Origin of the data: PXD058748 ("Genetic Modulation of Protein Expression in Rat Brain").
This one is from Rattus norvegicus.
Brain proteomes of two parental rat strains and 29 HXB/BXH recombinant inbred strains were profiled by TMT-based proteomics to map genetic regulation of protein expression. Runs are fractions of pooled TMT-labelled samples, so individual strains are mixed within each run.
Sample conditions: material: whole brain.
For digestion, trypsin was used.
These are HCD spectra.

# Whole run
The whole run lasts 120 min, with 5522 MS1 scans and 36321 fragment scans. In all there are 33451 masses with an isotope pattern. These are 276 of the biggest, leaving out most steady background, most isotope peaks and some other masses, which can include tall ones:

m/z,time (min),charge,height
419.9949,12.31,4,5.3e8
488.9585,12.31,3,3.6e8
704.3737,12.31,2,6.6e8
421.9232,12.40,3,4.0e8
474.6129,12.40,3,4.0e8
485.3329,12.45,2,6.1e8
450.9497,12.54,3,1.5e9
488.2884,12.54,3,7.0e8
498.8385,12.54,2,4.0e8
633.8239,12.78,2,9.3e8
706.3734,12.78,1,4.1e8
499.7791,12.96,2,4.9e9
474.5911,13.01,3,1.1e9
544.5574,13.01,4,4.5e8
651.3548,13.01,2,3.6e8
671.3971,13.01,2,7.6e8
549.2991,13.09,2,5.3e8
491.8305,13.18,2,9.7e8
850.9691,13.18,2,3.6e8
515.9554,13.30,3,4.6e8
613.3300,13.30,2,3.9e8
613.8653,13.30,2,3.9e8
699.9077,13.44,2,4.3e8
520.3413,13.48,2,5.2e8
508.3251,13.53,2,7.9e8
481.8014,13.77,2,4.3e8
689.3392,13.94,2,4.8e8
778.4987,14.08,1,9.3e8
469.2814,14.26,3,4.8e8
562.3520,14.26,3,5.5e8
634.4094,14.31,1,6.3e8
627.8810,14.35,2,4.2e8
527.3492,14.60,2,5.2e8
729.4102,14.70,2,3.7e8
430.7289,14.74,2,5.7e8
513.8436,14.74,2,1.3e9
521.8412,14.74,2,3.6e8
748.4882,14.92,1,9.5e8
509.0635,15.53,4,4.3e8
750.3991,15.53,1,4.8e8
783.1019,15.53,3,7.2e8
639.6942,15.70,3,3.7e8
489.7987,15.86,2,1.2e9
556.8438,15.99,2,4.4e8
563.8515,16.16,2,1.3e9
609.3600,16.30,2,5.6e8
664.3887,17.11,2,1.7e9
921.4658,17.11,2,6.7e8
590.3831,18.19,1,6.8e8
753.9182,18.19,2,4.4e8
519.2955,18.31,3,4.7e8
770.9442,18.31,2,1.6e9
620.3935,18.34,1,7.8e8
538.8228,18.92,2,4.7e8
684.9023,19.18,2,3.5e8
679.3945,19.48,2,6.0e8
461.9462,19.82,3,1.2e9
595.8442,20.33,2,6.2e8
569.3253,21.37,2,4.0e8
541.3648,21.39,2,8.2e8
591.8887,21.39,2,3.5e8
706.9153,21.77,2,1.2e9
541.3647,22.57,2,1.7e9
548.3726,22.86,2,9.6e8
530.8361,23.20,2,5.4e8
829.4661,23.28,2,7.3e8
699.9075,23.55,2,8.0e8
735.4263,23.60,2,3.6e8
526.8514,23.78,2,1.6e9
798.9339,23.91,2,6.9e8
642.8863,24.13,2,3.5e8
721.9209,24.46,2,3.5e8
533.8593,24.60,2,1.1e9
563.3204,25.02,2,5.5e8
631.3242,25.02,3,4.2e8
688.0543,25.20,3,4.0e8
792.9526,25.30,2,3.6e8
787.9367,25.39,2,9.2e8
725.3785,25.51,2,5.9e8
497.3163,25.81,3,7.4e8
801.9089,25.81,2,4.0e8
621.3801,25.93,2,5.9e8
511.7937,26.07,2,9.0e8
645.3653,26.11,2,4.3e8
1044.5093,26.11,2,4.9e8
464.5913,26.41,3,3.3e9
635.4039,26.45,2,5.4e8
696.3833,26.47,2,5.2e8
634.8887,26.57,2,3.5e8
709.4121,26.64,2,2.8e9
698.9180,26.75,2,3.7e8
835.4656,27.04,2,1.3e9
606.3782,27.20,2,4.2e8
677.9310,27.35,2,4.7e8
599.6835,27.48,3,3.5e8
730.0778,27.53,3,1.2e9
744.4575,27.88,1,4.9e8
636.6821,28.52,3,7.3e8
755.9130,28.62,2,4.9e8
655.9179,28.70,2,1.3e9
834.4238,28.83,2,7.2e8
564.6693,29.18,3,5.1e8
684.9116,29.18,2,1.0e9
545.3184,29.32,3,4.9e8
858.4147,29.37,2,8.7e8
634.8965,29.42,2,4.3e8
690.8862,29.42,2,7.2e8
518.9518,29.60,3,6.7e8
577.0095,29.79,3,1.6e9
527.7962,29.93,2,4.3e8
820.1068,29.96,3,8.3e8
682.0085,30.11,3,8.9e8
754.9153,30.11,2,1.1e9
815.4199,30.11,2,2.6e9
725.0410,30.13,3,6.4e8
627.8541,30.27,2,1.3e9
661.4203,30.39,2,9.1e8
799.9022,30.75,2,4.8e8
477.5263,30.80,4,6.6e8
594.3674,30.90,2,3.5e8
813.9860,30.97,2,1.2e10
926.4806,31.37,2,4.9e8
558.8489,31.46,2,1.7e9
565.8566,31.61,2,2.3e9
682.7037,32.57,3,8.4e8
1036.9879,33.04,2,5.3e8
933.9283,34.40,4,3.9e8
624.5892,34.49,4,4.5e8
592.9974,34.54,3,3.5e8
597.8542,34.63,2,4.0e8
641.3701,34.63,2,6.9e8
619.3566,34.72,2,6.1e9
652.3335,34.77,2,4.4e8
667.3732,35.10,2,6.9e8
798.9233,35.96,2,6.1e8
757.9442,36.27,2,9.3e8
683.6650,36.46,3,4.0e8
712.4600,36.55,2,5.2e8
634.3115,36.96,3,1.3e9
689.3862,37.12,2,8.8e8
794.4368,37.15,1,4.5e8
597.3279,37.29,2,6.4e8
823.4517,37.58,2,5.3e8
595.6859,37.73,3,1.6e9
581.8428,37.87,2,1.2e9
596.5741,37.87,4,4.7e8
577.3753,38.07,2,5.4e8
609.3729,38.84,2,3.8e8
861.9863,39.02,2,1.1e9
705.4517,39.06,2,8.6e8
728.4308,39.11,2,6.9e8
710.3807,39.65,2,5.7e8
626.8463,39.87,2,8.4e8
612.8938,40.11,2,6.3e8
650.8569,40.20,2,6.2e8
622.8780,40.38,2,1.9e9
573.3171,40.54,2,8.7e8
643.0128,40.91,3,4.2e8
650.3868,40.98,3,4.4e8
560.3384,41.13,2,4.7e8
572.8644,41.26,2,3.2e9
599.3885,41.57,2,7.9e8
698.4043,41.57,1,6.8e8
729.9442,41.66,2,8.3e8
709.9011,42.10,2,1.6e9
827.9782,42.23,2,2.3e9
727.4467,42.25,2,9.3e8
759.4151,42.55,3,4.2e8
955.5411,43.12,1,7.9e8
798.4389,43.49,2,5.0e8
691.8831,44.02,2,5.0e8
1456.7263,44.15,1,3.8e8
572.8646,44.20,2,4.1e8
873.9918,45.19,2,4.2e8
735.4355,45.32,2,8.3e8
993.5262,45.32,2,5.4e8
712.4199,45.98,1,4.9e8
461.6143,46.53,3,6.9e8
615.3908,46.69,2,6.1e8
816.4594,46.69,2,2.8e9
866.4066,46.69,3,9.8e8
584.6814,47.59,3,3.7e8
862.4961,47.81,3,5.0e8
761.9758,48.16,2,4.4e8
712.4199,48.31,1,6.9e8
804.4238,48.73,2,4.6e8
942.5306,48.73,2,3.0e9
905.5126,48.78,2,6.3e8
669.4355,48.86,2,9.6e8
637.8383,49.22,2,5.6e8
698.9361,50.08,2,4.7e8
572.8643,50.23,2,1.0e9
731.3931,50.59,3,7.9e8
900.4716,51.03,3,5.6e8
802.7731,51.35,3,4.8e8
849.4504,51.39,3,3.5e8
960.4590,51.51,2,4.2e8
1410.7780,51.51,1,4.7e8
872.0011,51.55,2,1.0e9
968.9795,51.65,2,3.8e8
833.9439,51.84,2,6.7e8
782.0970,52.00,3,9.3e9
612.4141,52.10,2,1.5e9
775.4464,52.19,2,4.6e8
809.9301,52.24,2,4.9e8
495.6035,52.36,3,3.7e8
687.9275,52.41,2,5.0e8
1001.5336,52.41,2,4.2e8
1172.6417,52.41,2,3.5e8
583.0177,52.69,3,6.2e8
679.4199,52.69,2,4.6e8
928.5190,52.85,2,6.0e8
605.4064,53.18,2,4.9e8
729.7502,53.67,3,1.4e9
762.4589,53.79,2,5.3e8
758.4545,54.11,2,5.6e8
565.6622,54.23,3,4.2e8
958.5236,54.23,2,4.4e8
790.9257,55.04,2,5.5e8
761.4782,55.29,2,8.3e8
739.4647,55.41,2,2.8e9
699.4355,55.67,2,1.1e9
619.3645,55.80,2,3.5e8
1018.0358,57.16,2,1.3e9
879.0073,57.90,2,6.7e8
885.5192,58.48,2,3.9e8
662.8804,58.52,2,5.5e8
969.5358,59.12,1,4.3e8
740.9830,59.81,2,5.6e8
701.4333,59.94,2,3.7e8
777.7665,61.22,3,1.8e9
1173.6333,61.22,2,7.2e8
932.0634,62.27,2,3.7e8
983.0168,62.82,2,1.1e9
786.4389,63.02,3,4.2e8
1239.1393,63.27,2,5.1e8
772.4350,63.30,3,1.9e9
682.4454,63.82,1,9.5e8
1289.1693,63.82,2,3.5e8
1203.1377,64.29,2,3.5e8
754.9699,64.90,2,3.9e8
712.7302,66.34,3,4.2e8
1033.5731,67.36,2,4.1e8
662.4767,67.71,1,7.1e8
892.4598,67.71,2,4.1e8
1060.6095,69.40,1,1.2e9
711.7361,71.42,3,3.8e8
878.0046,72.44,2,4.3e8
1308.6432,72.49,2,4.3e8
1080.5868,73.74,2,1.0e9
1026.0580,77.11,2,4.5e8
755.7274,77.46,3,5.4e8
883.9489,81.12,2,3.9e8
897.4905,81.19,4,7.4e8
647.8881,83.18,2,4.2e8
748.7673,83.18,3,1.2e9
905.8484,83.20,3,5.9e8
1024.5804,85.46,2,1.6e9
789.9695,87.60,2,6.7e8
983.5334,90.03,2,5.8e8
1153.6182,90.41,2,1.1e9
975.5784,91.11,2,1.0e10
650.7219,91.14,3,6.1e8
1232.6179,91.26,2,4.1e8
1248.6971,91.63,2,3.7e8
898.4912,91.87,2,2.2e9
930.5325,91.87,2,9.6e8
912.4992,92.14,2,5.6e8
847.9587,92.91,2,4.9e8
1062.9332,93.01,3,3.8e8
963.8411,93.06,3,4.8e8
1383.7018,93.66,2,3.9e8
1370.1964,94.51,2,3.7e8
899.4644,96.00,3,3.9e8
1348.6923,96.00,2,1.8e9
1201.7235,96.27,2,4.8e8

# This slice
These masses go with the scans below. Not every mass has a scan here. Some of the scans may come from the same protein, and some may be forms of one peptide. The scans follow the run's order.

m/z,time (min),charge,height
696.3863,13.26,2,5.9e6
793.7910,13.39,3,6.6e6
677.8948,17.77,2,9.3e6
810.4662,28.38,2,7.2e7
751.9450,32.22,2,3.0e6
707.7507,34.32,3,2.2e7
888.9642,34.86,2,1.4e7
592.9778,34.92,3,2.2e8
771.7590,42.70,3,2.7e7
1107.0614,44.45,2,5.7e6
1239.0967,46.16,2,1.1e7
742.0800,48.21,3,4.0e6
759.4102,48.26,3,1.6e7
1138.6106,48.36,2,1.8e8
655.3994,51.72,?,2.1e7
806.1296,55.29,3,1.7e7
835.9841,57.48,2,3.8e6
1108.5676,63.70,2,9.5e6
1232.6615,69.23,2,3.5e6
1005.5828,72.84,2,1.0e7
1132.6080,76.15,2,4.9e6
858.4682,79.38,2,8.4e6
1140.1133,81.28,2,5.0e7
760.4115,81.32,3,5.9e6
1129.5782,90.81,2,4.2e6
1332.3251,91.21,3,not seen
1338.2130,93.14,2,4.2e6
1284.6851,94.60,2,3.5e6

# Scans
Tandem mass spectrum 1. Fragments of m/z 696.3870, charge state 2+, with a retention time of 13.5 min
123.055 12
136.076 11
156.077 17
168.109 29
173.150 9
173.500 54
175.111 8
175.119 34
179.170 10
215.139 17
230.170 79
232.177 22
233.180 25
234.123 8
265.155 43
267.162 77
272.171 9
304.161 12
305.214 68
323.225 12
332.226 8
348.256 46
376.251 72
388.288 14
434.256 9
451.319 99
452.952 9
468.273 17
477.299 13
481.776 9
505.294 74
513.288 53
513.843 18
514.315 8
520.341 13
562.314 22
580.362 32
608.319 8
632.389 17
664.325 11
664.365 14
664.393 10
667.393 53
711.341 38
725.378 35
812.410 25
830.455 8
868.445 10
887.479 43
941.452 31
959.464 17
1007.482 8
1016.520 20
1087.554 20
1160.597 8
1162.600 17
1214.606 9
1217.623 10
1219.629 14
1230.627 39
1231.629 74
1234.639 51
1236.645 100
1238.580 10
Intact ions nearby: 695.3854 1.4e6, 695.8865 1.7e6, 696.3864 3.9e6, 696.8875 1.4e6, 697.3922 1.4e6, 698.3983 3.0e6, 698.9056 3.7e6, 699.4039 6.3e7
Assignments:
y1 +K(tmtpro) 451.319
y2 +E 580.362
y3 +S 667.393
y4 +Y 830.455
y5 +G 887.479
y6 +E 1016.520
b1 +(tmtpro)-A 376.251
b2 +E 505.294
b3 +G 562.314
b4 +Y 725.378
b5 +S 812.410
b6 +E 941.452
a1 348.256
a2 477.299
immonium Y 136.076
intact tag 305.214
Assignment: (tmtpro)-AEGYSEK(tmtpro)
Confidence in the match: 99%
From: F-box only protein 6 (Fbxo6, Q923V4)

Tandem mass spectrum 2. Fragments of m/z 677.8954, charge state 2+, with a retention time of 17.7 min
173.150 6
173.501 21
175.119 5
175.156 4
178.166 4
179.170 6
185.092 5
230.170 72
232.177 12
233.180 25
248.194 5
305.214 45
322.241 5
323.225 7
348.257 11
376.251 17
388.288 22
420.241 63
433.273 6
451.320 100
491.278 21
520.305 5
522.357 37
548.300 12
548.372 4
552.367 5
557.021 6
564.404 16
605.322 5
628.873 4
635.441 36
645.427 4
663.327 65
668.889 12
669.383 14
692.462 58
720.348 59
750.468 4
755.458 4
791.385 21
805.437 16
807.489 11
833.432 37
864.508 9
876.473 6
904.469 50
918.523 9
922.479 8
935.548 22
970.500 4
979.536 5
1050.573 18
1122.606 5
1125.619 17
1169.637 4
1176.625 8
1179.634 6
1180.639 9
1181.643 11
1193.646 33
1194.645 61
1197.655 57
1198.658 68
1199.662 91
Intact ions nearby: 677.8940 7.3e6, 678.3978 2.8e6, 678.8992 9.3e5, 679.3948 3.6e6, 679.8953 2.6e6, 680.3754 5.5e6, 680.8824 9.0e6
Assignments:
y1 +K(tmtpro) 451.320
y2 +L 564.404
y3 +A 635.441
y4 +D 750.468
y5 +N 864.508
y6 +D 979.536
b1 +(tmtpro)-A 376.251
b2 +D 491.278
b3 +N 605.322
b4 +D 720.348
b5 +A 791.385
b6 +L 904.469
a1 348.257
a6 876.473
precursor-H2O^2 668.889
precursor-NH3^2 669.383
intact tag 305.214
Assignment: (tmtpro)-ADNDALK(tmtpro)
Confidence in the match: 99%
From: RAS guanyl-releasing protein 1 (Rasgrp1, Q9R1K8)

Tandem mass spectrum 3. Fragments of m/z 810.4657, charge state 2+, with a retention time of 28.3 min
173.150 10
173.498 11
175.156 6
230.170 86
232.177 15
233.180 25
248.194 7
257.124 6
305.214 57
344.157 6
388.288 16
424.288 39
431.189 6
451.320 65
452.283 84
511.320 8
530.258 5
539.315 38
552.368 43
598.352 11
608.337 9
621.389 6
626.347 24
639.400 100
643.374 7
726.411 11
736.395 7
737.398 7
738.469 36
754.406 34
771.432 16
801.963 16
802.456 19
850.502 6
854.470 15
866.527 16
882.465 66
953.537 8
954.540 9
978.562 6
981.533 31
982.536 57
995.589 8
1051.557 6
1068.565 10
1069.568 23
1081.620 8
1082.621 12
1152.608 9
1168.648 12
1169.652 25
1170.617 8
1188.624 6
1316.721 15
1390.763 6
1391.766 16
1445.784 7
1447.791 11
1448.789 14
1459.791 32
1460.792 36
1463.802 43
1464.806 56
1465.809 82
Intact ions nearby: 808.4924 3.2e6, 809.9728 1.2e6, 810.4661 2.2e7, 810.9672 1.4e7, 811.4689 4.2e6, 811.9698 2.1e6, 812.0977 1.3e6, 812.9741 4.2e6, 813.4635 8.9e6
Assignments:
y1 +K(tmtpro) 451.320
y2 +T 552.368
y3 +S 639.400
y4 +V 738.469
y5 +Q 866.527
y7 +SQ 1081.620
y8 +S 1168.648
b1 +(tmtpro)-F 452.283
b2 +S 539.315
b3 +S 626.347
b4 +Q 754.406
b5 +Q 882.465
b6 +V 981.533
b7 +S 1068.565
y3-H2O 621.389
b3-H2O 608.337
b4-H2O 736.395
a1 424.288
a2 511.320
a3 598.352
a4 726.411
a5 854.470
a6 953.537
internal-QQ 257.124
internal-SQQ 344.157
internal-SSQQ 431.189
intact tag 305.214
Assignment: (tmtpro)-FSSQQVSTK(tmtpro)
Confidence in the match: 99%
From: PC4 and SFRS1-interacting protein (Psip1, Q812D1)

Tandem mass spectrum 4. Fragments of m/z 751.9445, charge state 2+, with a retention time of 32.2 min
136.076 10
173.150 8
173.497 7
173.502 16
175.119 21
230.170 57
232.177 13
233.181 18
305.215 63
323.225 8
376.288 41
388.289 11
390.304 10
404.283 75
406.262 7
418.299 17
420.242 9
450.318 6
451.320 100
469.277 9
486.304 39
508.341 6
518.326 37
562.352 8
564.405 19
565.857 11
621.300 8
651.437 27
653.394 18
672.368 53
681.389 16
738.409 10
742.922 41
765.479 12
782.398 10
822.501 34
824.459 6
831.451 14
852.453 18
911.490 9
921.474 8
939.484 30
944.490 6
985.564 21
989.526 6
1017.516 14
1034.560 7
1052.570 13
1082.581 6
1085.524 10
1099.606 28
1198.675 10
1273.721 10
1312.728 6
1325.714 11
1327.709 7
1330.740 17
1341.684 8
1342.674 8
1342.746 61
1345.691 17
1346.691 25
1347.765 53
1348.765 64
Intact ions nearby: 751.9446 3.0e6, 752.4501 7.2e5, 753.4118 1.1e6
Assignments:
y1 +K(tmtpro) 451.320
y2 +I 564.405
y3 +S 651.437
y4 +N 765.479
y5 +G 822.501
y6 +Y 985.564
y7 +N 1099.606
b1 +(tmtpro)-V 404.283
b2 +N 518.326
b3 +Y 681.389
b4 +G 738.409
b5 +N 852.453
b6 +S 939.484
b7 +I 1052.570
y7-NH3 1082.581
b6-H2O 921.474
b7-H2O 1034.560
a1 376.288
a3 653.394
a5 824.459
a6 911.490
immonium Y 136.076
intact tag 305.215
Assignment: (tmtpro)-VNYGNSIK(tmtpro)
Confidence in the match: 99%
From: Beta-galactosidase (Glb1, A6I3N5)

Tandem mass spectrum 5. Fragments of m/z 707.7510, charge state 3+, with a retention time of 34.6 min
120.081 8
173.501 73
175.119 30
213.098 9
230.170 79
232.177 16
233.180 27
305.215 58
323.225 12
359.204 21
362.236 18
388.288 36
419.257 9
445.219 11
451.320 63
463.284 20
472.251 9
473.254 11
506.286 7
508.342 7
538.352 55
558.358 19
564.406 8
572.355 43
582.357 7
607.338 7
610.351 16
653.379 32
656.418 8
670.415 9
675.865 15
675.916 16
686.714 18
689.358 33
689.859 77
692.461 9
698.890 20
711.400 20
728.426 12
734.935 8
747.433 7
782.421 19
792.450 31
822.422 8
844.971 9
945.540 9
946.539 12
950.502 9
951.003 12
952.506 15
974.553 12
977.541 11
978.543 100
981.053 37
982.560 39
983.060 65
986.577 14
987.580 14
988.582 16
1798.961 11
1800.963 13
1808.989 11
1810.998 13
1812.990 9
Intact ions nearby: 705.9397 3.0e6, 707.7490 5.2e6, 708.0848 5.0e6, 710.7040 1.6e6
Assignments:
y1 +K(tmtpro) 451.320
y2 +S 538.352
y3 +D 653.379
y4 +E 782.421
y6 +PV 978.543
b1 +(tmtpro)-G 362.236
b2 +T 463.284
b3 +F 610.351
b4 +T 711.400
b5^2 +K(tmtpro) 572.355
b7^2 +PV 670.415
b8^2 +E 734.935
b9^2 +D 792.450
a3 582.357
immonium F 120.081
intact tag 305.215
Assignment: (tmtpro)-GTFTK(tmtpro)PVEDSK(tmtpro)
Confidence in the match: 99%
From: NADH:ubiquinone oxidoreductase subunit V3 (Ndufv3, G3V644)

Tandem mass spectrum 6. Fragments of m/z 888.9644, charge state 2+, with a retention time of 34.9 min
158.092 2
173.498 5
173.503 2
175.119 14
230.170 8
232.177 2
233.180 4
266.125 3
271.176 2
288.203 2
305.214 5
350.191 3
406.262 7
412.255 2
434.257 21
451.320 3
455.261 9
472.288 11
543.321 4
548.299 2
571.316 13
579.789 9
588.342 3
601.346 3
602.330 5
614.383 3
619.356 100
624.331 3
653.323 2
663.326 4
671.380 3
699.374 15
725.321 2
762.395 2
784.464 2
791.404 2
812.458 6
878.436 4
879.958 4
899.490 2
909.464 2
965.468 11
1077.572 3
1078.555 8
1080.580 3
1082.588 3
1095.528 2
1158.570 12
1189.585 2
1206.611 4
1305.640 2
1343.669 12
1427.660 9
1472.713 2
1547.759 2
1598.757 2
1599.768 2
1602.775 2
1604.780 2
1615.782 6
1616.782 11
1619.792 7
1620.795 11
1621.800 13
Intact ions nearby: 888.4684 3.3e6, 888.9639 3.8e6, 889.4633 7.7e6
Assignments:
y1 +R 175.119
y2 +L 288.203
y4 +PS 472.288
y5 +F 619.356
y7 +GD 791.404
y8 +S 878.436
y9 +S 965.468
y10 +I 1078.555
y11 +Q 1206.611
y12 +H 1343.669
b1 +(tmtpro)-E 434.257
b2 +H 571.316
b3 +Q 699.374
b4 +I 812.458
b5 +S 899.490
b8 +SGD 1158.570
b8^2 579.789
b9 +F 1305.640
b9^2 653.323
y1-NH3 158.092
y2-NH3 271.176
y4-NH3 455.261
y5-H2O 601.346
y5-NH3 602.330
y11-NH3 1189.585
a1 406.262
a2 543.321
a3 671.380
a4 784.464
precursor-H2O^2 879.958
internal-HQ 266.125
intact tag 305.214
Assignment: (tmtpro)-EHQISSGDFPSLR
Confidence in the match: 99%
From: EH domain-containing protein 1 (Ehd1, Q641Z6)

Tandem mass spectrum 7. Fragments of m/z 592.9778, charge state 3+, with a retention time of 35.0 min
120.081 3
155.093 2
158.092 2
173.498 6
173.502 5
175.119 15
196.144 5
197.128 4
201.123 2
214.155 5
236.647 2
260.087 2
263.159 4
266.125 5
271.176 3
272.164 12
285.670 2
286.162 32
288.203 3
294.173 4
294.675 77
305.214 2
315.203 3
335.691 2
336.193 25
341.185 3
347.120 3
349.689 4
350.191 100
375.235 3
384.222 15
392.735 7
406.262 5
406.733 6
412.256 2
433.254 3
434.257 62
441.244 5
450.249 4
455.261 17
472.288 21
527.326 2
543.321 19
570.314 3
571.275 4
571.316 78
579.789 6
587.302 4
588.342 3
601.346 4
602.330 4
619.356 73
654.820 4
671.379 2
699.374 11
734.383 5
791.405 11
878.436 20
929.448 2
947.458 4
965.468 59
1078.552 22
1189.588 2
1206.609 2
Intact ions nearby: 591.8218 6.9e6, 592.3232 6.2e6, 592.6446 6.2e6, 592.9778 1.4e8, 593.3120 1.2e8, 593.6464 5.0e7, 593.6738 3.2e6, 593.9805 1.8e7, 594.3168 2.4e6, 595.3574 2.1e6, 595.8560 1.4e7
The same neutral mass as scan 6, in a different charge state and at about the same time. Shared peaks include scan 6's y2, y4, y5, y7, y8, y9, y10 and y11.
Assignments:
y1 +R 175.119
y2 +L 288.203
y3 +S 375.235
y4 +P 472.288
y4^2 236.647
y5 +F 619.356
y6 +D 734.383
y7 +G 791.405
y8 +S 878.436
y9 +S 965.468
y10 +I 1078.552
y11 +Q 1206.609
b1 +(tmtpro)-E 434.257
b2 +H 571.316
b2^2 286.162
b3 +Q 699.374
b3^2 350.191
b4^2 +I 406.733
b5^2 +S 450.249
b8^2 +SGD 579.789
y1-NH3 158.092
y2-NH3 271.176
y4-NH3 455.261
y5-H2O 601.346
y5-NH3 602.330
y9-H2O 947.458
y11-NH3 1189.588
b3-H2O^2 341.185
b5-H2O^2 441.244
b8-NH3^2 571.275
a1 406.262
a2 543.321
a3 671.379
precursor-NH3^3 587.302
internal-IS 201.123
internal-SGD 260.087
internal-HQ 266.125
internal-SSGD 347.120
immonium F 120.081
intact tag 305.214
Assignment: (tmtpro)-EHQISSGDFPSLR
Confidence in the match: 99%
From: EH domain-containing protein 1 (Ehd1, Q641Z6)

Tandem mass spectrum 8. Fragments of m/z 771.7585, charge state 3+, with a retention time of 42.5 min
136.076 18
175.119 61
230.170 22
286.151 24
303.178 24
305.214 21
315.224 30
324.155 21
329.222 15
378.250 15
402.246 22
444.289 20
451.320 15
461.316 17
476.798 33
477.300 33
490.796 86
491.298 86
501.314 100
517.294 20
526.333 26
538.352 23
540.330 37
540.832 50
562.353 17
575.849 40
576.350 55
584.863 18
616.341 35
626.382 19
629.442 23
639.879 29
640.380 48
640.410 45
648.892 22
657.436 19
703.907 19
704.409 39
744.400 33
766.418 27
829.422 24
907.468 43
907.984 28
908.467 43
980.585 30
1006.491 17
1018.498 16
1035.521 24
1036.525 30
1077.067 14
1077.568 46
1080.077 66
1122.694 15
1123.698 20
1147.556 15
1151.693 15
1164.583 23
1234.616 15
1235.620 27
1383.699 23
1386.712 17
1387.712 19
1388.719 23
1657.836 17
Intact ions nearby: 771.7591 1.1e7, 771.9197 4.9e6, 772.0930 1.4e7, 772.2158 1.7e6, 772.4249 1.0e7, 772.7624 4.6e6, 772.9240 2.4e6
Assignments:
y1 +R 175.119
y2 +Q 303.178
y3 +V 402.246
y4 +V 501.314
y5 +D 616.341
y6 +Q 744.400
y7 +Y 907.468
y8 +Q 1035.521
y10 +AQ 1234.616
b1 +(tmtpro)-R 461.316
b3 +PV 657.436
b3^2 329.222
b6 +PPE 980.585
b6^2 490.796
b7^2 +V 540.330
b8^2 +A 575.849
b9^2 +Q 639.879
b10^2 +Q 703.907
y2-NH3 286.151
y8-NH3 1018.498
b3-NH3 640.410
a3 629.442
internal-PPE 324.155
immonium Y 136.076
intact tag 305.214
b6^2 13C 491.298
b8^2 13C 576.350
y7 13C 908.467
y8 13C 1036.525
Assignment: (tmtpro)-RPVPPEVAQQYQDVVQR
Confidence in the match: 99%
From: Coiled-coil and C2 domain-containing protein 1A (Cc2d1a, Q66HA5)

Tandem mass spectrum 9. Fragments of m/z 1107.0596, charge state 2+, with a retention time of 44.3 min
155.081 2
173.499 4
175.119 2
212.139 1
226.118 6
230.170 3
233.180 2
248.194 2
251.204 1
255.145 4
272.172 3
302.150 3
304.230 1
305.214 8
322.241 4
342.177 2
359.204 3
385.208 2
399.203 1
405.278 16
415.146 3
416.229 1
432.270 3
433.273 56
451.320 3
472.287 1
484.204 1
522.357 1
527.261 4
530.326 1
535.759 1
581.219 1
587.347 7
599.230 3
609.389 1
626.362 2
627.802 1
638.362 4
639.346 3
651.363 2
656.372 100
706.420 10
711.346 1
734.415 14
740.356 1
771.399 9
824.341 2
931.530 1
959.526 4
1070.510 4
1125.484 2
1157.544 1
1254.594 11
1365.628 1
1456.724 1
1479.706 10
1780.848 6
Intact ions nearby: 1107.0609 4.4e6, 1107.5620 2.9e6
Assignments:
y1 +R 175.119
y2 +P 272.172
y3 +S 359.204
y4 +L 472.287
y6 +PS 656.372
y7 +D 771.399
y10 +PSD 1070.510
y10^2 535.759
y11 +S 1157.544
y12 +P 1254.594
y12^2 627.802
y14 +PQ 1479.706
y14^2 740.356
y17 +PGF 1780.848
b1 +(tmtpro)-Q 433.273
b2 +P 530.326
b3 +G 587.347
b4 +F 734.415
b6 +PQ 959.526
y2-NH3 255.145
y3-NH3 342.177
y6-H2O 638.362
y6-NH3 639.346
y13-NH3 1365.628
a1 405.278
a4 706.420
a6 931.530
internal-PG 155.081
internal-PQ 226.118
internal-PGF 302.150
internal-PSLS 385.208
internal-PGFP 399.203
internal-PSDD 415.146
internal-PSPSD 484.204
internal-PGFPQ 527.261
internal-PSPSDD 599.230
intact tag 305.214
Assignment: (tmtpro)-QPGFPQPSPSDDPSLSPR
Confidence in the match: 99%
From: Protein phosphatase 1 regulatory subunit 14A (Ppp1r14a, Q99MC0)

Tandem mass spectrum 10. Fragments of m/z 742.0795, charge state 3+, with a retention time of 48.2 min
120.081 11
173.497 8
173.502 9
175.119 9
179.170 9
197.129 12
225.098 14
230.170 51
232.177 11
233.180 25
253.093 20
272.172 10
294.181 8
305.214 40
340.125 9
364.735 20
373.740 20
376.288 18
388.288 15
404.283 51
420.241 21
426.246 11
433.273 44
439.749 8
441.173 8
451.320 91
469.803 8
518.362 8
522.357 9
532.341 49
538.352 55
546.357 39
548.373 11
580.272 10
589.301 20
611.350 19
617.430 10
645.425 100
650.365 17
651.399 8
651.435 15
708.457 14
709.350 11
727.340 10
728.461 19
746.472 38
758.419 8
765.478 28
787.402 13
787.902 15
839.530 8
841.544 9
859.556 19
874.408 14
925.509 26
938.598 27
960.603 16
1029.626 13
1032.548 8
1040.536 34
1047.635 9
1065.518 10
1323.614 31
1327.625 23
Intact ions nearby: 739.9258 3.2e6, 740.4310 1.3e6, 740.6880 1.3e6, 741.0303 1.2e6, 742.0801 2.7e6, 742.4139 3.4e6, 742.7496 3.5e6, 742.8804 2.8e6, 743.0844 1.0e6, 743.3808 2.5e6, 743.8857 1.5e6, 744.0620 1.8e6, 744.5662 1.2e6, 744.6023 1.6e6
Assignments:
y1 +K(tmtpro) 451.320
y2 +S 538.352
y3 +L 651.435
y4 +G 708.457
y5 +G 765.478
y6 +C(cam) 925.509
y7 +D 1040.536
y8^2 +H 589.301
b1 +(tmtpro)-V 404.283
b2 +Q 532.341
b3 +I 645.425
b4 +T 746.472
b5 +L 859.556
b6 +T 960.603
b7 +S 1047.635
b9^2 +HD 650.365
b12^2 +C(cam)GG 787.402
b4-H2O 728.461
b5-H2O 841.544
b7-H2O 1029.626
a1 376.288
a3 617.430
internal-SH 225.098
internal-HD 253.093
internal-SHD 340.125
internal-TSHD 441.173
intact tag 305.214
b12^2 13C 787.902
Assignment: (tmtpro)-VQITLTSHDC(cam)GGLSK(tmtpro)
Confidence in the match: 99%
From: 4a-hydroxytetrahydrobiopterin dehydratase (rCG_24178, A6KAP8)

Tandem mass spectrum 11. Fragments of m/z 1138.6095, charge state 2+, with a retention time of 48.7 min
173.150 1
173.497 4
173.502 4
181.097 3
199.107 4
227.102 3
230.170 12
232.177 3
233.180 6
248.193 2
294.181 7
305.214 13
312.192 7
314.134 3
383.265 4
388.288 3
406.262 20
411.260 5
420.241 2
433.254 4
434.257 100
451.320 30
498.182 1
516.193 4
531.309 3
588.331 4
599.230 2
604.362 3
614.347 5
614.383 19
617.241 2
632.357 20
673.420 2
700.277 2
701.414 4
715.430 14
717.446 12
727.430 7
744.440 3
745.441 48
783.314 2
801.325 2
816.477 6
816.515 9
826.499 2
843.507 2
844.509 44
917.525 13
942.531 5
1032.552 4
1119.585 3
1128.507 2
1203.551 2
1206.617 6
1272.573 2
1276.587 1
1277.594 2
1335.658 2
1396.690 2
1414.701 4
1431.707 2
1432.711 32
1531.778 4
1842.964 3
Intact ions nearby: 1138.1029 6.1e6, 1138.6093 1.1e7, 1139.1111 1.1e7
Assignments:
y1 +K(tmtpro) 451.320
y2 +Y 614.383
y3 +T 715.430
y4 +T 816.477
y5 +T 917.525
y6 +D 1032.552
y7 +S 1119.585
y8 +S 1206.617
y9 +E 1335.658
y10 +P 1432.711
y11 +V 1531.778
y14 +PTL 1842.964
b1 +(tmtpro)-E 434.257
b2 +P 531.309
b3 +T 632.357
b4 +L 745.441
b5 +V 844.509
y10-H2O 1414.701
b3-H2O 614.347
b4-H2O 727.430
b5-H2O 826.499
a1 406.262
a3 604.362
a4 717.446
a5 816.515
internal-PT-H2O 181.097
internal-PT 199.107
internal-PE 227.102
internal-PTL-H2O 294.181
internal-PTL 312.192
internal-PES 314.134
internal-PTLV 411.260
internal-PESSD 516.193
internal-PESSDT 617.241
intact tag 305.214
Assignment: (tmtpro)-EPTLVPESSDTTTYK(tmtpro)
Confidence in the match: 99%
From: NADH:ubiquinone oxidoreductase subunit V3 (Ndufv3, G3V644)

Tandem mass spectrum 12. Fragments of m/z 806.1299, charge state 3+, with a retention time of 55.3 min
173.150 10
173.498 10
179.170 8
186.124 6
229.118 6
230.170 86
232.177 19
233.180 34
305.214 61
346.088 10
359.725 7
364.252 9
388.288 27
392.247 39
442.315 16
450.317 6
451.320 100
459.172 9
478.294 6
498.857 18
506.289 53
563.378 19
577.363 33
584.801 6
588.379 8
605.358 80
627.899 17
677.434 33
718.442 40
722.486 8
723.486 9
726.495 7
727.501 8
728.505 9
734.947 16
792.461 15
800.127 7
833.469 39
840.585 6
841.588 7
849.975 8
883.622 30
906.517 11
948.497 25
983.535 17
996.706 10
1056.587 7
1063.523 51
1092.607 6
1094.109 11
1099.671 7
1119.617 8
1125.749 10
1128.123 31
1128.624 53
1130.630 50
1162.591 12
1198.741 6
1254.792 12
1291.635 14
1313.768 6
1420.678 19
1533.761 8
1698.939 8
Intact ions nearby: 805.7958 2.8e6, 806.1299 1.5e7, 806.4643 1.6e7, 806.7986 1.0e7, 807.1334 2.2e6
Assignments:
y1 +K(tmtpro) 451.320
y2 +K(tmtpro) 883.622
y2^2 442.315
y3 +I 996.706
y3^2 498.857
y4 +E 1125.749
y4^2 563.378
y5 +E 1254.792
y5^2 627.899
y6^2 +V 677.434
y7^2 +D 734.947
y8^2 +D 792.461
y9 +D 1698.939
y9^2 849.975
y10^2 +I 906.517
b1 +(tmtpro)-S 392.247
b2 +N 506.289
b3 +V 605.358
b4 +I 718.442
b5 +D 833.469
b6 +D 948.497
b7 +D 1063.523
b8 +V 1162.591
b9 +E 1291.635
b10 +E 1420.678
b11 +I 1533.761
b12^2 +K(tmtpro) 983.535
a1 364.252
a2 478.294
a3 577.363
precursor-H2O^3 800.127
internal-ID 229.118
internal-DDD 346.088
internal-IDDD 459.172
intact tag 305.214
Assignment: (tmtpro)-SNVIDDDVEEIK(tmtpro)K(tmtpro)
Confidence in the match: 99%
From: Signal transducing adapter molecule 2 (Stam2, Q5XHY7)

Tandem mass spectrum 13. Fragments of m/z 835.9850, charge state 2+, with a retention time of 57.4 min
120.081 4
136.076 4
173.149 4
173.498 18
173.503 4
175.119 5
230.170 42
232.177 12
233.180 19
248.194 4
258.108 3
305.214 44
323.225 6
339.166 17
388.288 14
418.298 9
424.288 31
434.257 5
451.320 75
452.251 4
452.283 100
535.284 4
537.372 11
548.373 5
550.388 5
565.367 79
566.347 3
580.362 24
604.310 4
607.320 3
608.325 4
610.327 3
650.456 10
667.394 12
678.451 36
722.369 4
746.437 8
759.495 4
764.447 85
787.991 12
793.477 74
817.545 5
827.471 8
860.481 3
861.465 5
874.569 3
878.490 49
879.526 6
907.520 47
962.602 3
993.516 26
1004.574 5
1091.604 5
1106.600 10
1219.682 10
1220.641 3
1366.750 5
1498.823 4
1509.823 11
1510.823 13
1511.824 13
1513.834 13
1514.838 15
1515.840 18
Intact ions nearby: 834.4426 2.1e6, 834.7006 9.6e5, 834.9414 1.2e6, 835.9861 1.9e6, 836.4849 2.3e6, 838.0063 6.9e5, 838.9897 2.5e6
Assignments:
y1 +K(tmtpro) 451.320
y2 +E 580.362
y3 +S 667.394
y4 +P 764.447
y5 +N 878.490
y6 +D 993.516
y7 +I 1106.600
y8 +L 1219.682
b1 +(tmtpro)-F 452.283
b2 +L 565.367
b3 +I 678.451
b4 +D 793.477
b5 +N 907.520
b6 +P 1004.574
b7 +S 1091.604
b8 +E 1220.641
y4-H2O 746.437
y5-H2O 860.481
y5-NH3 861.465
a1 424.288
a2 537.372
a3 650.456
a5 879.526
precursor-NH3^2 827.471
immonium F 120.081
intact tag 305.214
Assignment: (tmtpro)-FLIDNPSEK(tmtpro)
Confidence in the match: 99%
From: Cleavage and polyadenylation specificity factor subunit 2 (Cpsf2, A0A0G2KA08)

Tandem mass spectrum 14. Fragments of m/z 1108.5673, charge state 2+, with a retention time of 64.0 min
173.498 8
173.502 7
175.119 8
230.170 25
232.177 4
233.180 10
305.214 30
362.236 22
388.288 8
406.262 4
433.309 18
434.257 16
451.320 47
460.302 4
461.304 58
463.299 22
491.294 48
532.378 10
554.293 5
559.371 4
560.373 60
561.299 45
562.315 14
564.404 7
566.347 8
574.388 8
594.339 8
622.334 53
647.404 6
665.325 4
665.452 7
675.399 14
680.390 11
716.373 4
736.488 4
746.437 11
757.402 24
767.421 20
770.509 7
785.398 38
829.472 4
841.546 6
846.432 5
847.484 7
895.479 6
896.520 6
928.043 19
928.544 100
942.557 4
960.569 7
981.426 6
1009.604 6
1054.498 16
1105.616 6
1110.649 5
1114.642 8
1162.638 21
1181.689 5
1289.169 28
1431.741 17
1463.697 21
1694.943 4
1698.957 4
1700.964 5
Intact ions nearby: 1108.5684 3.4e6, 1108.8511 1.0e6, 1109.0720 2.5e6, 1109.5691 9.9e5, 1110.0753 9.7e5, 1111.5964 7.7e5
Assignments:
y1 +K(tmtpro) 451.320
y2 +D 566.347
y3 +N 680.390
y4 +S 767.421
y5 +Q 895.479
y7 +PL 1105.616
y8 +G 1162.638
y11 +PGD 1431.741
y11^2 716.373
b1 +(tmtpro)-W 491.294
b2 +M 622.334
b3 +Y 785.398
b6 +PGD 1054.498
y1-H2O 433.309
a1 463.299
a2 594.339
a3 757.402
intact tag 305.214
Assignment: (tmtpro)-WMYPGDGPLQSNDK(tmtpro)
Confidence in the match: 99%
From: Rabphilin-3A (Rph3a, P47709)

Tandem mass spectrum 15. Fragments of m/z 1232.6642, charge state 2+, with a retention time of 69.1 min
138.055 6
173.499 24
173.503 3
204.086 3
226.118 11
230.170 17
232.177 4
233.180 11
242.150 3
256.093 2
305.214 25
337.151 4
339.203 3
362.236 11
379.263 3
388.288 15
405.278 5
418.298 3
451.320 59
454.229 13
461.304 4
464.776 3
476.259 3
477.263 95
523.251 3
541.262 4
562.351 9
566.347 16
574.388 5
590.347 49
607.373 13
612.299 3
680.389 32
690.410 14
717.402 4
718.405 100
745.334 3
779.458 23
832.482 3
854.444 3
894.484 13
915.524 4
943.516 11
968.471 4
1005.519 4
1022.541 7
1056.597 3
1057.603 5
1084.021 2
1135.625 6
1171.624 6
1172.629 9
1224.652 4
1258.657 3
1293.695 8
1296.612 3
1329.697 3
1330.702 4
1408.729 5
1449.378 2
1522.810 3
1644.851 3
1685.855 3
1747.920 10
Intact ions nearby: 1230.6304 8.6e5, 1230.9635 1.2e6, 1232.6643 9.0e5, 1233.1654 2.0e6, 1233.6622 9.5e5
Assignments:
y1 +K(tmtpro) 451.320
y2 +D 566.347
y3 +N 680.389
y4 +V 779.458
y5 +D 894.484
y6 +Q 1022.541
y7 +L 1135.625
y9 +SA 1293.695
y10 +D 1408.729
b1 +(tmtpro)-G 362.236
b2 +D 477.263
b3 +I 590.347
b4 +Q 718.405
b6 +PQ 943.516
b7 +L 1056.597
b8 +D 1171.624
b9 +S 1258.657
b10 +A 1329.697
b13 +LQD 1685.855
y6-NH3 1005.519
a3 562.351
a4 690.410
a6 915.524
internal-QP 226.118
internal-IQ 242.150
internal-IQP 339.203
internal-DIQP 454.229
internal-PQLDS 541.262
internal-PQLDSA 612.299
intact tag 305.214
b8 13C 1172.629
b10 13C 1330.702
Assignment: (tmtpro)-GDIQPQLDSALQDVNDK(tmtpro)
Confidence in the match: 99%
From: MTSS I-BAR domain containing 1 (Mtss1, A0ABK0LKU5)

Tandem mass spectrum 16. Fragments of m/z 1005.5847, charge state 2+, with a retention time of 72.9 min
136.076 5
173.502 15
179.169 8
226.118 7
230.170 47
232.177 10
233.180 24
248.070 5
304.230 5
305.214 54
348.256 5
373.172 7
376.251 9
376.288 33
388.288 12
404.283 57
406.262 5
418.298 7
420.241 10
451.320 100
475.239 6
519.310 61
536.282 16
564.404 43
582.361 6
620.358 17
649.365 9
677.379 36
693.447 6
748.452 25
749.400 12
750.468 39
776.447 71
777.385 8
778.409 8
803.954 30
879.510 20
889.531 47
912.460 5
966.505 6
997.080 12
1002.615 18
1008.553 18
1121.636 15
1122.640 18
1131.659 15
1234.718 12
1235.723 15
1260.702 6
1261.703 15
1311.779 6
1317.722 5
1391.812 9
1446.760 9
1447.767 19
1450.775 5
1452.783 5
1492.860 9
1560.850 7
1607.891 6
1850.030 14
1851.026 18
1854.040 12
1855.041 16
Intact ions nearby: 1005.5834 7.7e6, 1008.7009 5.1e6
Assignments:
y1 +K(tmtpro) 451.320
y2 +L 564.404
y3 +E 693.447
y4 +G 750.468
y5 +E 879.510
y6 +E 1008.553
y7 +L 1121.636
y8 +I 1234.718
y12^2 803.954
b1 +(tmtpro)-V 404.283
b2 +D 519.310
b3 +T 620.358
b4 +G 677.379
b5 +V 776.447
b6 +I 889.531
b7 +L 1002.615
b8 +E 1131.659
b9 +E 1260.702
b10 +G 1317.722
b11 +E 1446.760
a1 376.288
a5 748.452
precursor-NH3^2 997.080
internal-DTGV 373.172
intact tag 305.214
y7 13C 1122.640
y8 13C 1235.723
Assignment: (tmtpro)-VDTGVILEEGELK(tmtpro)
Confidence in the match: 99%
From: Cleavage and polyadenylation specificity factor subunit 2 (Cpsf2, A0A0G2KA08)

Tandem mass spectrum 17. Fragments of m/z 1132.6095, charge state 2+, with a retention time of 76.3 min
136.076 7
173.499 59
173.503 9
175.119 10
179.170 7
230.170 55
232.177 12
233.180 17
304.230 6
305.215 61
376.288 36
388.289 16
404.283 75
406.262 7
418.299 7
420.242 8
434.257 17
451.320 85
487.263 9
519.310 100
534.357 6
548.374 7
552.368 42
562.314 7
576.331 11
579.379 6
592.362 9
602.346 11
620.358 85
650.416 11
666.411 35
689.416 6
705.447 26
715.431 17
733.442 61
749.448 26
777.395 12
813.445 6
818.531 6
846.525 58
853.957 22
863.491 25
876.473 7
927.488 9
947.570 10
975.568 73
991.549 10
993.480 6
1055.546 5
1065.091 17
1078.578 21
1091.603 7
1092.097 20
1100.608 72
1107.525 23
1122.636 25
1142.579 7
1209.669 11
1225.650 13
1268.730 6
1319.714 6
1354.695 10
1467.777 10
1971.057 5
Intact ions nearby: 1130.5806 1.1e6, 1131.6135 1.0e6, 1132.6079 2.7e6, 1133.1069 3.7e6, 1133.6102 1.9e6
Assignments:
y1 +K(tmtpro) 451.320
y2 +T 552.368
y3 +N 666.411
y4 +M(ox) 813.445
y5 +N 927.488
y6 +Q 1055.546
y7 +S 1142.579
b1 +(tmtpro)-V 404.283
b2 +D 519.310
b3 +T 620.358
b4 +I 733.442
b5 +L 846.525
b6 +E 975.568
b7 +F 1122.636
b8 +S 1209.669
y2-H2O 534.357
y4-CH4SO 749.448
y5-CH4SO 863.491
y6-CH4SO 991.549
y7-CH4SO 1078.578
y8-CH4SO 1225.650
y9-CH4SO 1354.695
y10-CH4SO 1467.777
b3-H2O 602.346
b4-H2O 715.431
b9-H2O 1319.714
a1 376.288
a3 592.362
a4 705.447
a5 818.531
a6 947.570
precursor-CH4SO^2 1100.608
intact tag 305.215
Assignment: (tmtpro)-VDTILEFSQNM(ox)NTK(tmtpro)
Confidence in the match: 99%
From: Exportin-1 (Xpo1, Q80U96)

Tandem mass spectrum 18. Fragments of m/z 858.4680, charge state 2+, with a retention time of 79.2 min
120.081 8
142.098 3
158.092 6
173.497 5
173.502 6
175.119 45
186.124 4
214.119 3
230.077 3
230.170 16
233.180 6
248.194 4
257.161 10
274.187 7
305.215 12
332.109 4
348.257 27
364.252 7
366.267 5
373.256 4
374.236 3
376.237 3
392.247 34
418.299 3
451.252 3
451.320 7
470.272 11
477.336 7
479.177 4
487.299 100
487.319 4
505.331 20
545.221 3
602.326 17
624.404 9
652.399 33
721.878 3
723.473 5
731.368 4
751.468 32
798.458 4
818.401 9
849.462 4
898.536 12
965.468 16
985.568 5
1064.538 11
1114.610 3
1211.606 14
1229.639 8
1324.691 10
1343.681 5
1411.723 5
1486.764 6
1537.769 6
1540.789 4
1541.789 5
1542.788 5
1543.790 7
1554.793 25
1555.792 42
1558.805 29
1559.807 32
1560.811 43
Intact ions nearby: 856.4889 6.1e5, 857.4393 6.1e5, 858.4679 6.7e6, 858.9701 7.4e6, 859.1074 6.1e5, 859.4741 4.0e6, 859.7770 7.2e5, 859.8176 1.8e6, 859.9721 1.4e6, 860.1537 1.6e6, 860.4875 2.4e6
Assignments:
y1 +R 175.119
y2 +V 274.187
y3 +V 373.256
y4 +N 487.299
y5 +D 602.326
y6 +E 731.368
y7 +S 818.401
y8 +F 965.468
y9 +V 1064.538
y10 +F 1211.606
y11 +L 1324.691
b1 +(tmtpro)-S 392.247
b2 +L 505.331
b3 +F 652.399
b4 +V 751.468
b5 +F 898.536
b6 +S 985.568
b7 +E 1114.610
b8 +D 1229.639
b9 +N 1343.681
y1-NH3 158.092
y2-NH3 257.161
y4-NH3 470.272
b2-H2O 487.319
a1 364.252
a2 477.336
a3 624.404
a4 723.473
precursor-H2O^2 849.462
internal-NV-CO 186.124
internal-NV 214.119
internal-DN 230.077
internal-SED 332.109
internal-FSED 479.177
immonium F 120.081
intact tag 305.215
Assignment: (tmtpro)-SLFVFSEDNVVR
Confidence in the match: 99%
From: Voltage-dependent N-type calcium channel subunit alpha-1B (Cacna1b, Q02294)

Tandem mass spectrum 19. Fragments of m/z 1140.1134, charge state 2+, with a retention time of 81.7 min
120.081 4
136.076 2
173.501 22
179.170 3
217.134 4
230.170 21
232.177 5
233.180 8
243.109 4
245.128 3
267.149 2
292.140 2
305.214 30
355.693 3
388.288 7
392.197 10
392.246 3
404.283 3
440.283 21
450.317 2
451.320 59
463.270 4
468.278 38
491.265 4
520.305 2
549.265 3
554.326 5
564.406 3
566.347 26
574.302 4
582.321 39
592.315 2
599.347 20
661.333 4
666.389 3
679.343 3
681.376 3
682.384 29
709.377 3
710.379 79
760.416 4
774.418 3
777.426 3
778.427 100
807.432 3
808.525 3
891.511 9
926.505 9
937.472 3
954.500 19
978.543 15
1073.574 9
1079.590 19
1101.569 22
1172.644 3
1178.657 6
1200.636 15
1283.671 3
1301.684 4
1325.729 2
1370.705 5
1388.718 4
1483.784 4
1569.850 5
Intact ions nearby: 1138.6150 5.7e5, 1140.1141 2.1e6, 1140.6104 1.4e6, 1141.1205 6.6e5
Assignments:
y1 +K(tmtpro) 451.320
y2 +D 566.347
y3 +D 681.376
y4 +P 778.427
y5 +L 891.511
y6 +S 978.543
y7 +T 1079.590
y8 +V 1178.657
y9 +F 1325.729
y11 +PF 1569.850
b1 +(tmtpro)-Y 468.278
b2 +N 582.321
b3 +Q 710.379
b4 +P 807.432
b5 +F 954.500
b6 +F 1101.569
b7 +V 1200.636
b8 +T 1301.684
b9 +S 1388.718
y4-H2O 760.416
b5-NH3 937.472
b8-H2O 1283.671
b9-H2O 1370.705
b10-H2O 1483.784
a1 440.283
a2 554.326
a3 682.384
a5 926.505
a6 1073.574
a7 1172.644
internal-PF-CO 217.134
internal-NQ 243.109
internal-PF 245.128
internal-PFF 392.197
internal-PFFV 491.265
internal-PFFVT 592.315
internal-PFFVTS 679.343
immonium F 120.081
immonium Y 136.076
intact tag 305.214
Assignment: (tmtpro)-YNQPFFVTSLPDDK(tmtpro)
Confidence in the match: 99%
From: Tripeptidyl-peptidase 2 (Tpp2, Q64560)

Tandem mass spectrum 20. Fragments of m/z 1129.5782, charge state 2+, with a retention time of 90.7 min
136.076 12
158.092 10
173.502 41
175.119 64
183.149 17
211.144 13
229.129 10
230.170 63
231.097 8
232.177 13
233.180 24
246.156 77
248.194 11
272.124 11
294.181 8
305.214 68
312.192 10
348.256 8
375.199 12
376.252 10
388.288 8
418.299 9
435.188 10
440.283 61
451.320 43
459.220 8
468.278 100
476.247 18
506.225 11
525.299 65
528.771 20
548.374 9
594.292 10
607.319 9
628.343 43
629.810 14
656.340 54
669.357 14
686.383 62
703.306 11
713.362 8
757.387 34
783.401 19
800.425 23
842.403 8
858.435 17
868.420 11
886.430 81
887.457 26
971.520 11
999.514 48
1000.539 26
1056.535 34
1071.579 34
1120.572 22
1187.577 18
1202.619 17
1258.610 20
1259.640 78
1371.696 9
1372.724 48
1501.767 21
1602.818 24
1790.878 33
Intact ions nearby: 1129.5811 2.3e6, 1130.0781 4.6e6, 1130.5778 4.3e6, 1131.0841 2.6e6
Assignments:
y1 +R 175.119
y2 +A 246.156
y3 +E 375.199
y4 +T 476.247
y6 +PL 686.383
y7 +N 800.425
y8 +S 887.457
y9 +L 1000.539
y10 +A 1071.579
y11 +M 1202.619
y12 +G 1259.640
y13 +I 1372.724
y14 +E 1501.767
y15 +T 1602.818
y17 +GM 1790.878
b1 +(tmtpro)-Y 468.278
b2 +G 525.299
b3 +M 656.340
b4 +T 757.387
b5 +E 886.430
b6 +I 999.514
b7 +G 1056.535
b8 +M 1187.577
b9 +A 1258.610
b10 +L 1371.696
y1-NH3 158.092
y2-NH3 229.129
y4-NH3 459.220
y6-NH3 669.357
y7-NH3 783.401
y16-H2O^2 858.435
b5-H2O 868.420
a1 440.283
a3 628.343
a6 971.520
precursor-H2O^2 1120.572
internal-PL-CO 183.149
internal-PL 211.144
internal-TE 231.097
internal-PLT-H2O 294.181
internal-PLT 312.192
immonium Y 136.076
intact tag 305.214
Assignment: (tmtpro)-YGMTEIGMALSNPLTEAR
Confidence in the match: 99%
From: Acyl-CoA synthetase family member 3 (Acsf3, D3ZUX7)

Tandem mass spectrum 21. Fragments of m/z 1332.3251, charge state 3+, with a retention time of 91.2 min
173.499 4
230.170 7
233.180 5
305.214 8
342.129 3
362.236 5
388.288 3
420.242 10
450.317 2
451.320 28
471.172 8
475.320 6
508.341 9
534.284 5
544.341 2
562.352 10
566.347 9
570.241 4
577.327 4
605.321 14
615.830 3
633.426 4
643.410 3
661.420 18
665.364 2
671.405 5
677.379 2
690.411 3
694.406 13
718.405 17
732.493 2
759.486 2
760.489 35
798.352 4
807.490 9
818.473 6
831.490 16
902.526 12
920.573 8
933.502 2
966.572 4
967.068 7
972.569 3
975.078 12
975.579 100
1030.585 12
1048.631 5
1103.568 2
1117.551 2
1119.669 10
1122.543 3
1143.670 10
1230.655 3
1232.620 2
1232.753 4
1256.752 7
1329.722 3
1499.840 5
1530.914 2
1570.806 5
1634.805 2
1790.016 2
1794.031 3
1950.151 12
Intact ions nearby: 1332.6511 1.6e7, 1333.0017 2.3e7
Assignments:
y1 +K(tmtpro) 451.320
y2 +G 508.341
y3 +Y 671.405
y4 +F 818.473
y5 +D 933.502
y11 1634.805
b1 +(tmtpro)-G 362.236
b2 +L 475.320
b3 +S 562.352
b4 +V 661.420
b5 +V 760.489
b7 +PD 972.569
b9 +EE 1230.655
b10 +V 1329.722
y7-CH4SO 1103.568
y11-CH4SO 1570.806
b3-H2O 544.341
b4-H2O 643.410
b18-H2O^2 1122.543
a4 633.426
a5 732.493
internal-PDE 342.129
internal-PDEE 471.172
internal-PDEEV 570.241
intact tag 305.214
Assignment: (tmtpro)-GLSVVPDEEVIDMYEGSHVPLEQM(ox)SDFYGK(tmtpro)
Confidence in the match: 85%
Not ruled out: something else - 15%
From: 5'-nucleotidase domain containing 3 (Nt5dc3, D3ZAI6)

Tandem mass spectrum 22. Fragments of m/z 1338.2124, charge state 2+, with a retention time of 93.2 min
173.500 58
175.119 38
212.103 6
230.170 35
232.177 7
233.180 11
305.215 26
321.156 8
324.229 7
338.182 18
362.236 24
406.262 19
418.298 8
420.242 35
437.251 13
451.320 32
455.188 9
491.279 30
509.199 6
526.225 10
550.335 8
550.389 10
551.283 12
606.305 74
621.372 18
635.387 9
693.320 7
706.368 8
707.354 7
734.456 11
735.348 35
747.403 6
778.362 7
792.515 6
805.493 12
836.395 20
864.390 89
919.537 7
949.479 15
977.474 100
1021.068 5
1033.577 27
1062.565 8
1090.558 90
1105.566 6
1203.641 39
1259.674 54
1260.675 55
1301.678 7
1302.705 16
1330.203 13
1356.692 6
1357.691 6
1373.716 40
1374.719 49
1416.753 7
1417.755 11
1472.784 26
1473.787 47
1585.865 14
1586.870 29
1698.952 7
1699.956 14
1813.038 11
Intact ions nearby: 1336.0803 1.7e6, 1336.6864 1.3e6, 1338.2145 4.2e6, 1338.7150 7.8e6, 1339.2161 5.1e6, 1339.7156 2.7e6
Assignments:
y1 +R 175.119
y2 +Y 338.182
y3 +V 437.251
y4 +L 550.335
y5 +A 621.372
y6 +L 734.456
y7 +A 805.493
y8 +N 919.537
y9 +N 1033.577
y11 +PE 1259.674
y12 +N 1373.716
y13 +V 1472.784
y14 +I 1585.865
y15 +L 1698.952
b1 +(tmtpro)-G 362.236
b2 +E 491.279
b3 +D 606.305
b4 +E 735.348
b5 +E 864.390
b6 +L 977.474
b7 +L 1090.558
b8 +I 1203.641
b9 +V 1302.705
b10 +N 1416.753
y2-NH3 321.156
y12-NH3 1356.692
a4 707.354
a5 836.395
a6 949.479
a7 1062.565
internal-NP 212.103
internal-NPEN 455.188
internal-PENNA 526.225
intact tag 305.215
y11 13C 1260.675
y12-NH3 13C 1357.691
y12 13C 1374.719
b10 13C 1417.755
y15 13C 1699.956
Assignment: (tmtpro)-GEDEELLIVNPENNALALVYR
Confidence in the match: 99%
From: Prolyl 3-hydroxylase OGFOD1 (Ogfod1, A0ABK0M6J4)

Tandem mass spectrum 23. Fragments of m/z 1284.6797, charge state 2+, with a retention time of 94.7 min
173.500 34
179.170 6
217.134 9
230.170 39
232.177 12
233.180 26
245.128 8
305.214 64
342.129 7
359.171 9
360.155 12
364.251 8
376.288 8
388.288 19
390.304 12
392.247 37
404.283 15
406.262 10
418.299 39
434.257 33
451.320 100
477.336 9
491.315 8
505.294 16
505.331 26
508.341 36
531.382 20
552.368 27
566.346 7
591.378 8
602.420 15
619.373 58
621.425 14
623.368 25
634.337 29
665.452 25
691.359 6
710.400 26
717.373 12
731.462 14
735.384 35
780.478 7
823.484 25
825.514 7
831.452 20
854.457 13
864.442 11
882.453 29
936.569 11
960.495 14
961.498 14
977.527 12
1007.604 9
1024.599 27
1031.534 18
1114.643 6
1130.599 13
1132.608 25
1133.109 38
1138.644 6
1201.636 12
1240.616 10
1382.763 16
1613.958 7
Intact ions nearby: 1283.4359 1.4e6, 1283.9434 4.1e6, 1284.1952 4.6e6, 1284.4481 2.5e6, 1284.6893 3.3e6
Assignments:
y1 +K(tmtpro) 451.320
y2 +G 508.341
y3 +L 621.425
y5 +GF 825.514
y8 +STT 1114.643
b1 +(tmtpro)-L 418.299
b2 +L 531.382
b3 +A 602.420
b4 +E 731.462
b6 +MD 977.527
y2-NH3 491.315
a1 390.304
intact tag 305.214
Assignment: (tmtpro)-LLAEMDSQFDSTTGFLGK(tmtpro)
Confidence in the match: 99%
From: BET1 homolog (Bet1, Q62896)

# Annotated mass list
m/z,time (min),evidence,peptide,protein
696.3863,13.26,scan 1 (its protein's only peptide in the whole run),(tmtpro)-AEGYSEK(tmtpro),Fbxo6 (rests on one peptide)
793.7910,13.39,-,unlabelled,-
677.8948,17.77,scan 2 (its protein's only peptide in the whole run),(tmtpro)-ADNDALK(tmtpro),Rasgrp1 (rests on one peptide)
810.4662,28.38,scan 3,(tmtpro)-FSSQQVSTK(tmtpro),Psip1
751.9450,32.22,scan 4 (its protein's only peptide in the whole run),(tmtpro)-VNYGNSIK(tmtpro),Glb1 (rests on one peptide)
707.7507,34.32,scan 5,(tmtpro)-GTFTK(tmtpro)PVEDSK(tmtpro),Ndufv3
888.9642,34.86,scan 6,(tmtpro)-EHQISSGDFPSLR,Ehd1
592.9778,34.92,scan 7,(tmtpro)-EHQISSGDFPSLR,Ehd1
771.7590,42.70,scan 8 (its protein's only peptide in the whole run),(tmtpro)-RPVPPEVAQQYQDVVQR,Cc2d1a (rests on one peptide)
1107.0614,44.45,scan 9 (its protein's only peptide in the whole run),(tmtpro)-QPGFPQPSPSDDPSLSPR,Ppp1r14a (rests on one peptide)
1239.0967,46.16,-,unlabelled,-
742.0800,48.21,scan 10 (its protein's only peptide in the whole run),(tmtpro)-VQITLTSHDC(cam)GGLSK(tmtpro),4a-hydroxytetrahydrobiopterin dehydratase (A6KAP8) (rests on one peptide)
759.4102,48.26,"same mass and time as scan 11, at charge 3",(tmtpro)-EPTLVPESSDTTTYK(tmtpro),Ndufv3
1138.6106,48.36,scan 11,(tmtpro)-EPTLVPESSDTTTYK(tmtpro),Ndufv3
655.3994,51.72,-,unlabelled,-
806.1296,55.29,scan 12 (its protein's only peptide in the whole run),(tmtpro)-SNVIDDDVEEIK(tmtpro)K(tmtpro),Stam2 (rests on one peptide)
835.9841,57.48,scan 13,(tmtpro)-FLIDNPSEK(tmtpro),Cpsf2
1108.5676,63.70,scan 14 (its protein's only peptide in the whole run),(tmtpro)-WMYPGDGPLQSNDK(tmtpro),Rph3a (rests on one peptide)
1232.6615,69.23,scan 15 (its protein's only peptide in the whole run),(tmtpro)-GDIQPQLDSALQDVNDK(tmtpro),Mtss1 (rests on one peptide)
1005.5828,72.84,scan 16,(tmtpro)-VDTGVILEEGELK(tmtpro),Cpsf2
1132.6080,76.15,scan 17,(tmtpro)-VDTILEFSQNM(ox)NTK(tmtpro),Xpo1
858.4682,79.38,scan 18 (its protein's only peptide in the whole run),(tmtpro)-SLFVFSEDNVVR,Cacna1b (rests on one peptide)
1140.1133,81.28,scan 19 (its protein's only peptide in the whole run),(tmtpro)-YNQPFFVTSLPDDK(tmtpro),Tpp2 (rests on one peptide)
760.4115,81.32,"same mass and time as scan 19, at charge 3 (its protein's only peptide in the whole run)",(tmtpro)-YNQPFFVTSLPDDK(tmtpro),Tpp2 (rests on one peptide)
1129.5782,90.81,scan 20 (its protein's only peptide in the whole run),(tmtpro)-YGMTEIGMALSNPLTEAR,Acsf3 (rests on one peptide)
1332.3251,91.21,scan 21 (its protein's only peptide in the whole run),(tmtpro)-GLSVVPDEEVIDMYEGSHVPLEQM(ox)SDFYGK(tmtpro),Nt5dc3 (rests on one peptide)
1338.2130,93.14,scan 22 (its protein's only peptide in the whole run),(tmtpro)-GEDEELLIVNPENNALALVYR,Ogfod1 (rests on one peptide)
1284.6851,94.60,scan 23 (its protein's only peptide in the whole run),(tmtpro)-LLAEMDSQFDSTTGFLGK(tmtpro),Bet1 (rests on one peptide)

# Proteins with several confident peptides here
- Scans 5 and 11: 2 peptides of NADH:ubiquinone oxidoreductase subunit V3 (Ndufv3, G3V644). These scans cover residues 221-231 and 408-422 of its 458 residues.
- Scans 13 and 16: 2 peptides of Cleavage and polyadenylation specificity factor subunit 2 (Cpsf2, A0A0G2KA08). These scans cover residues 385-393 and 660-672 of its 800 residues.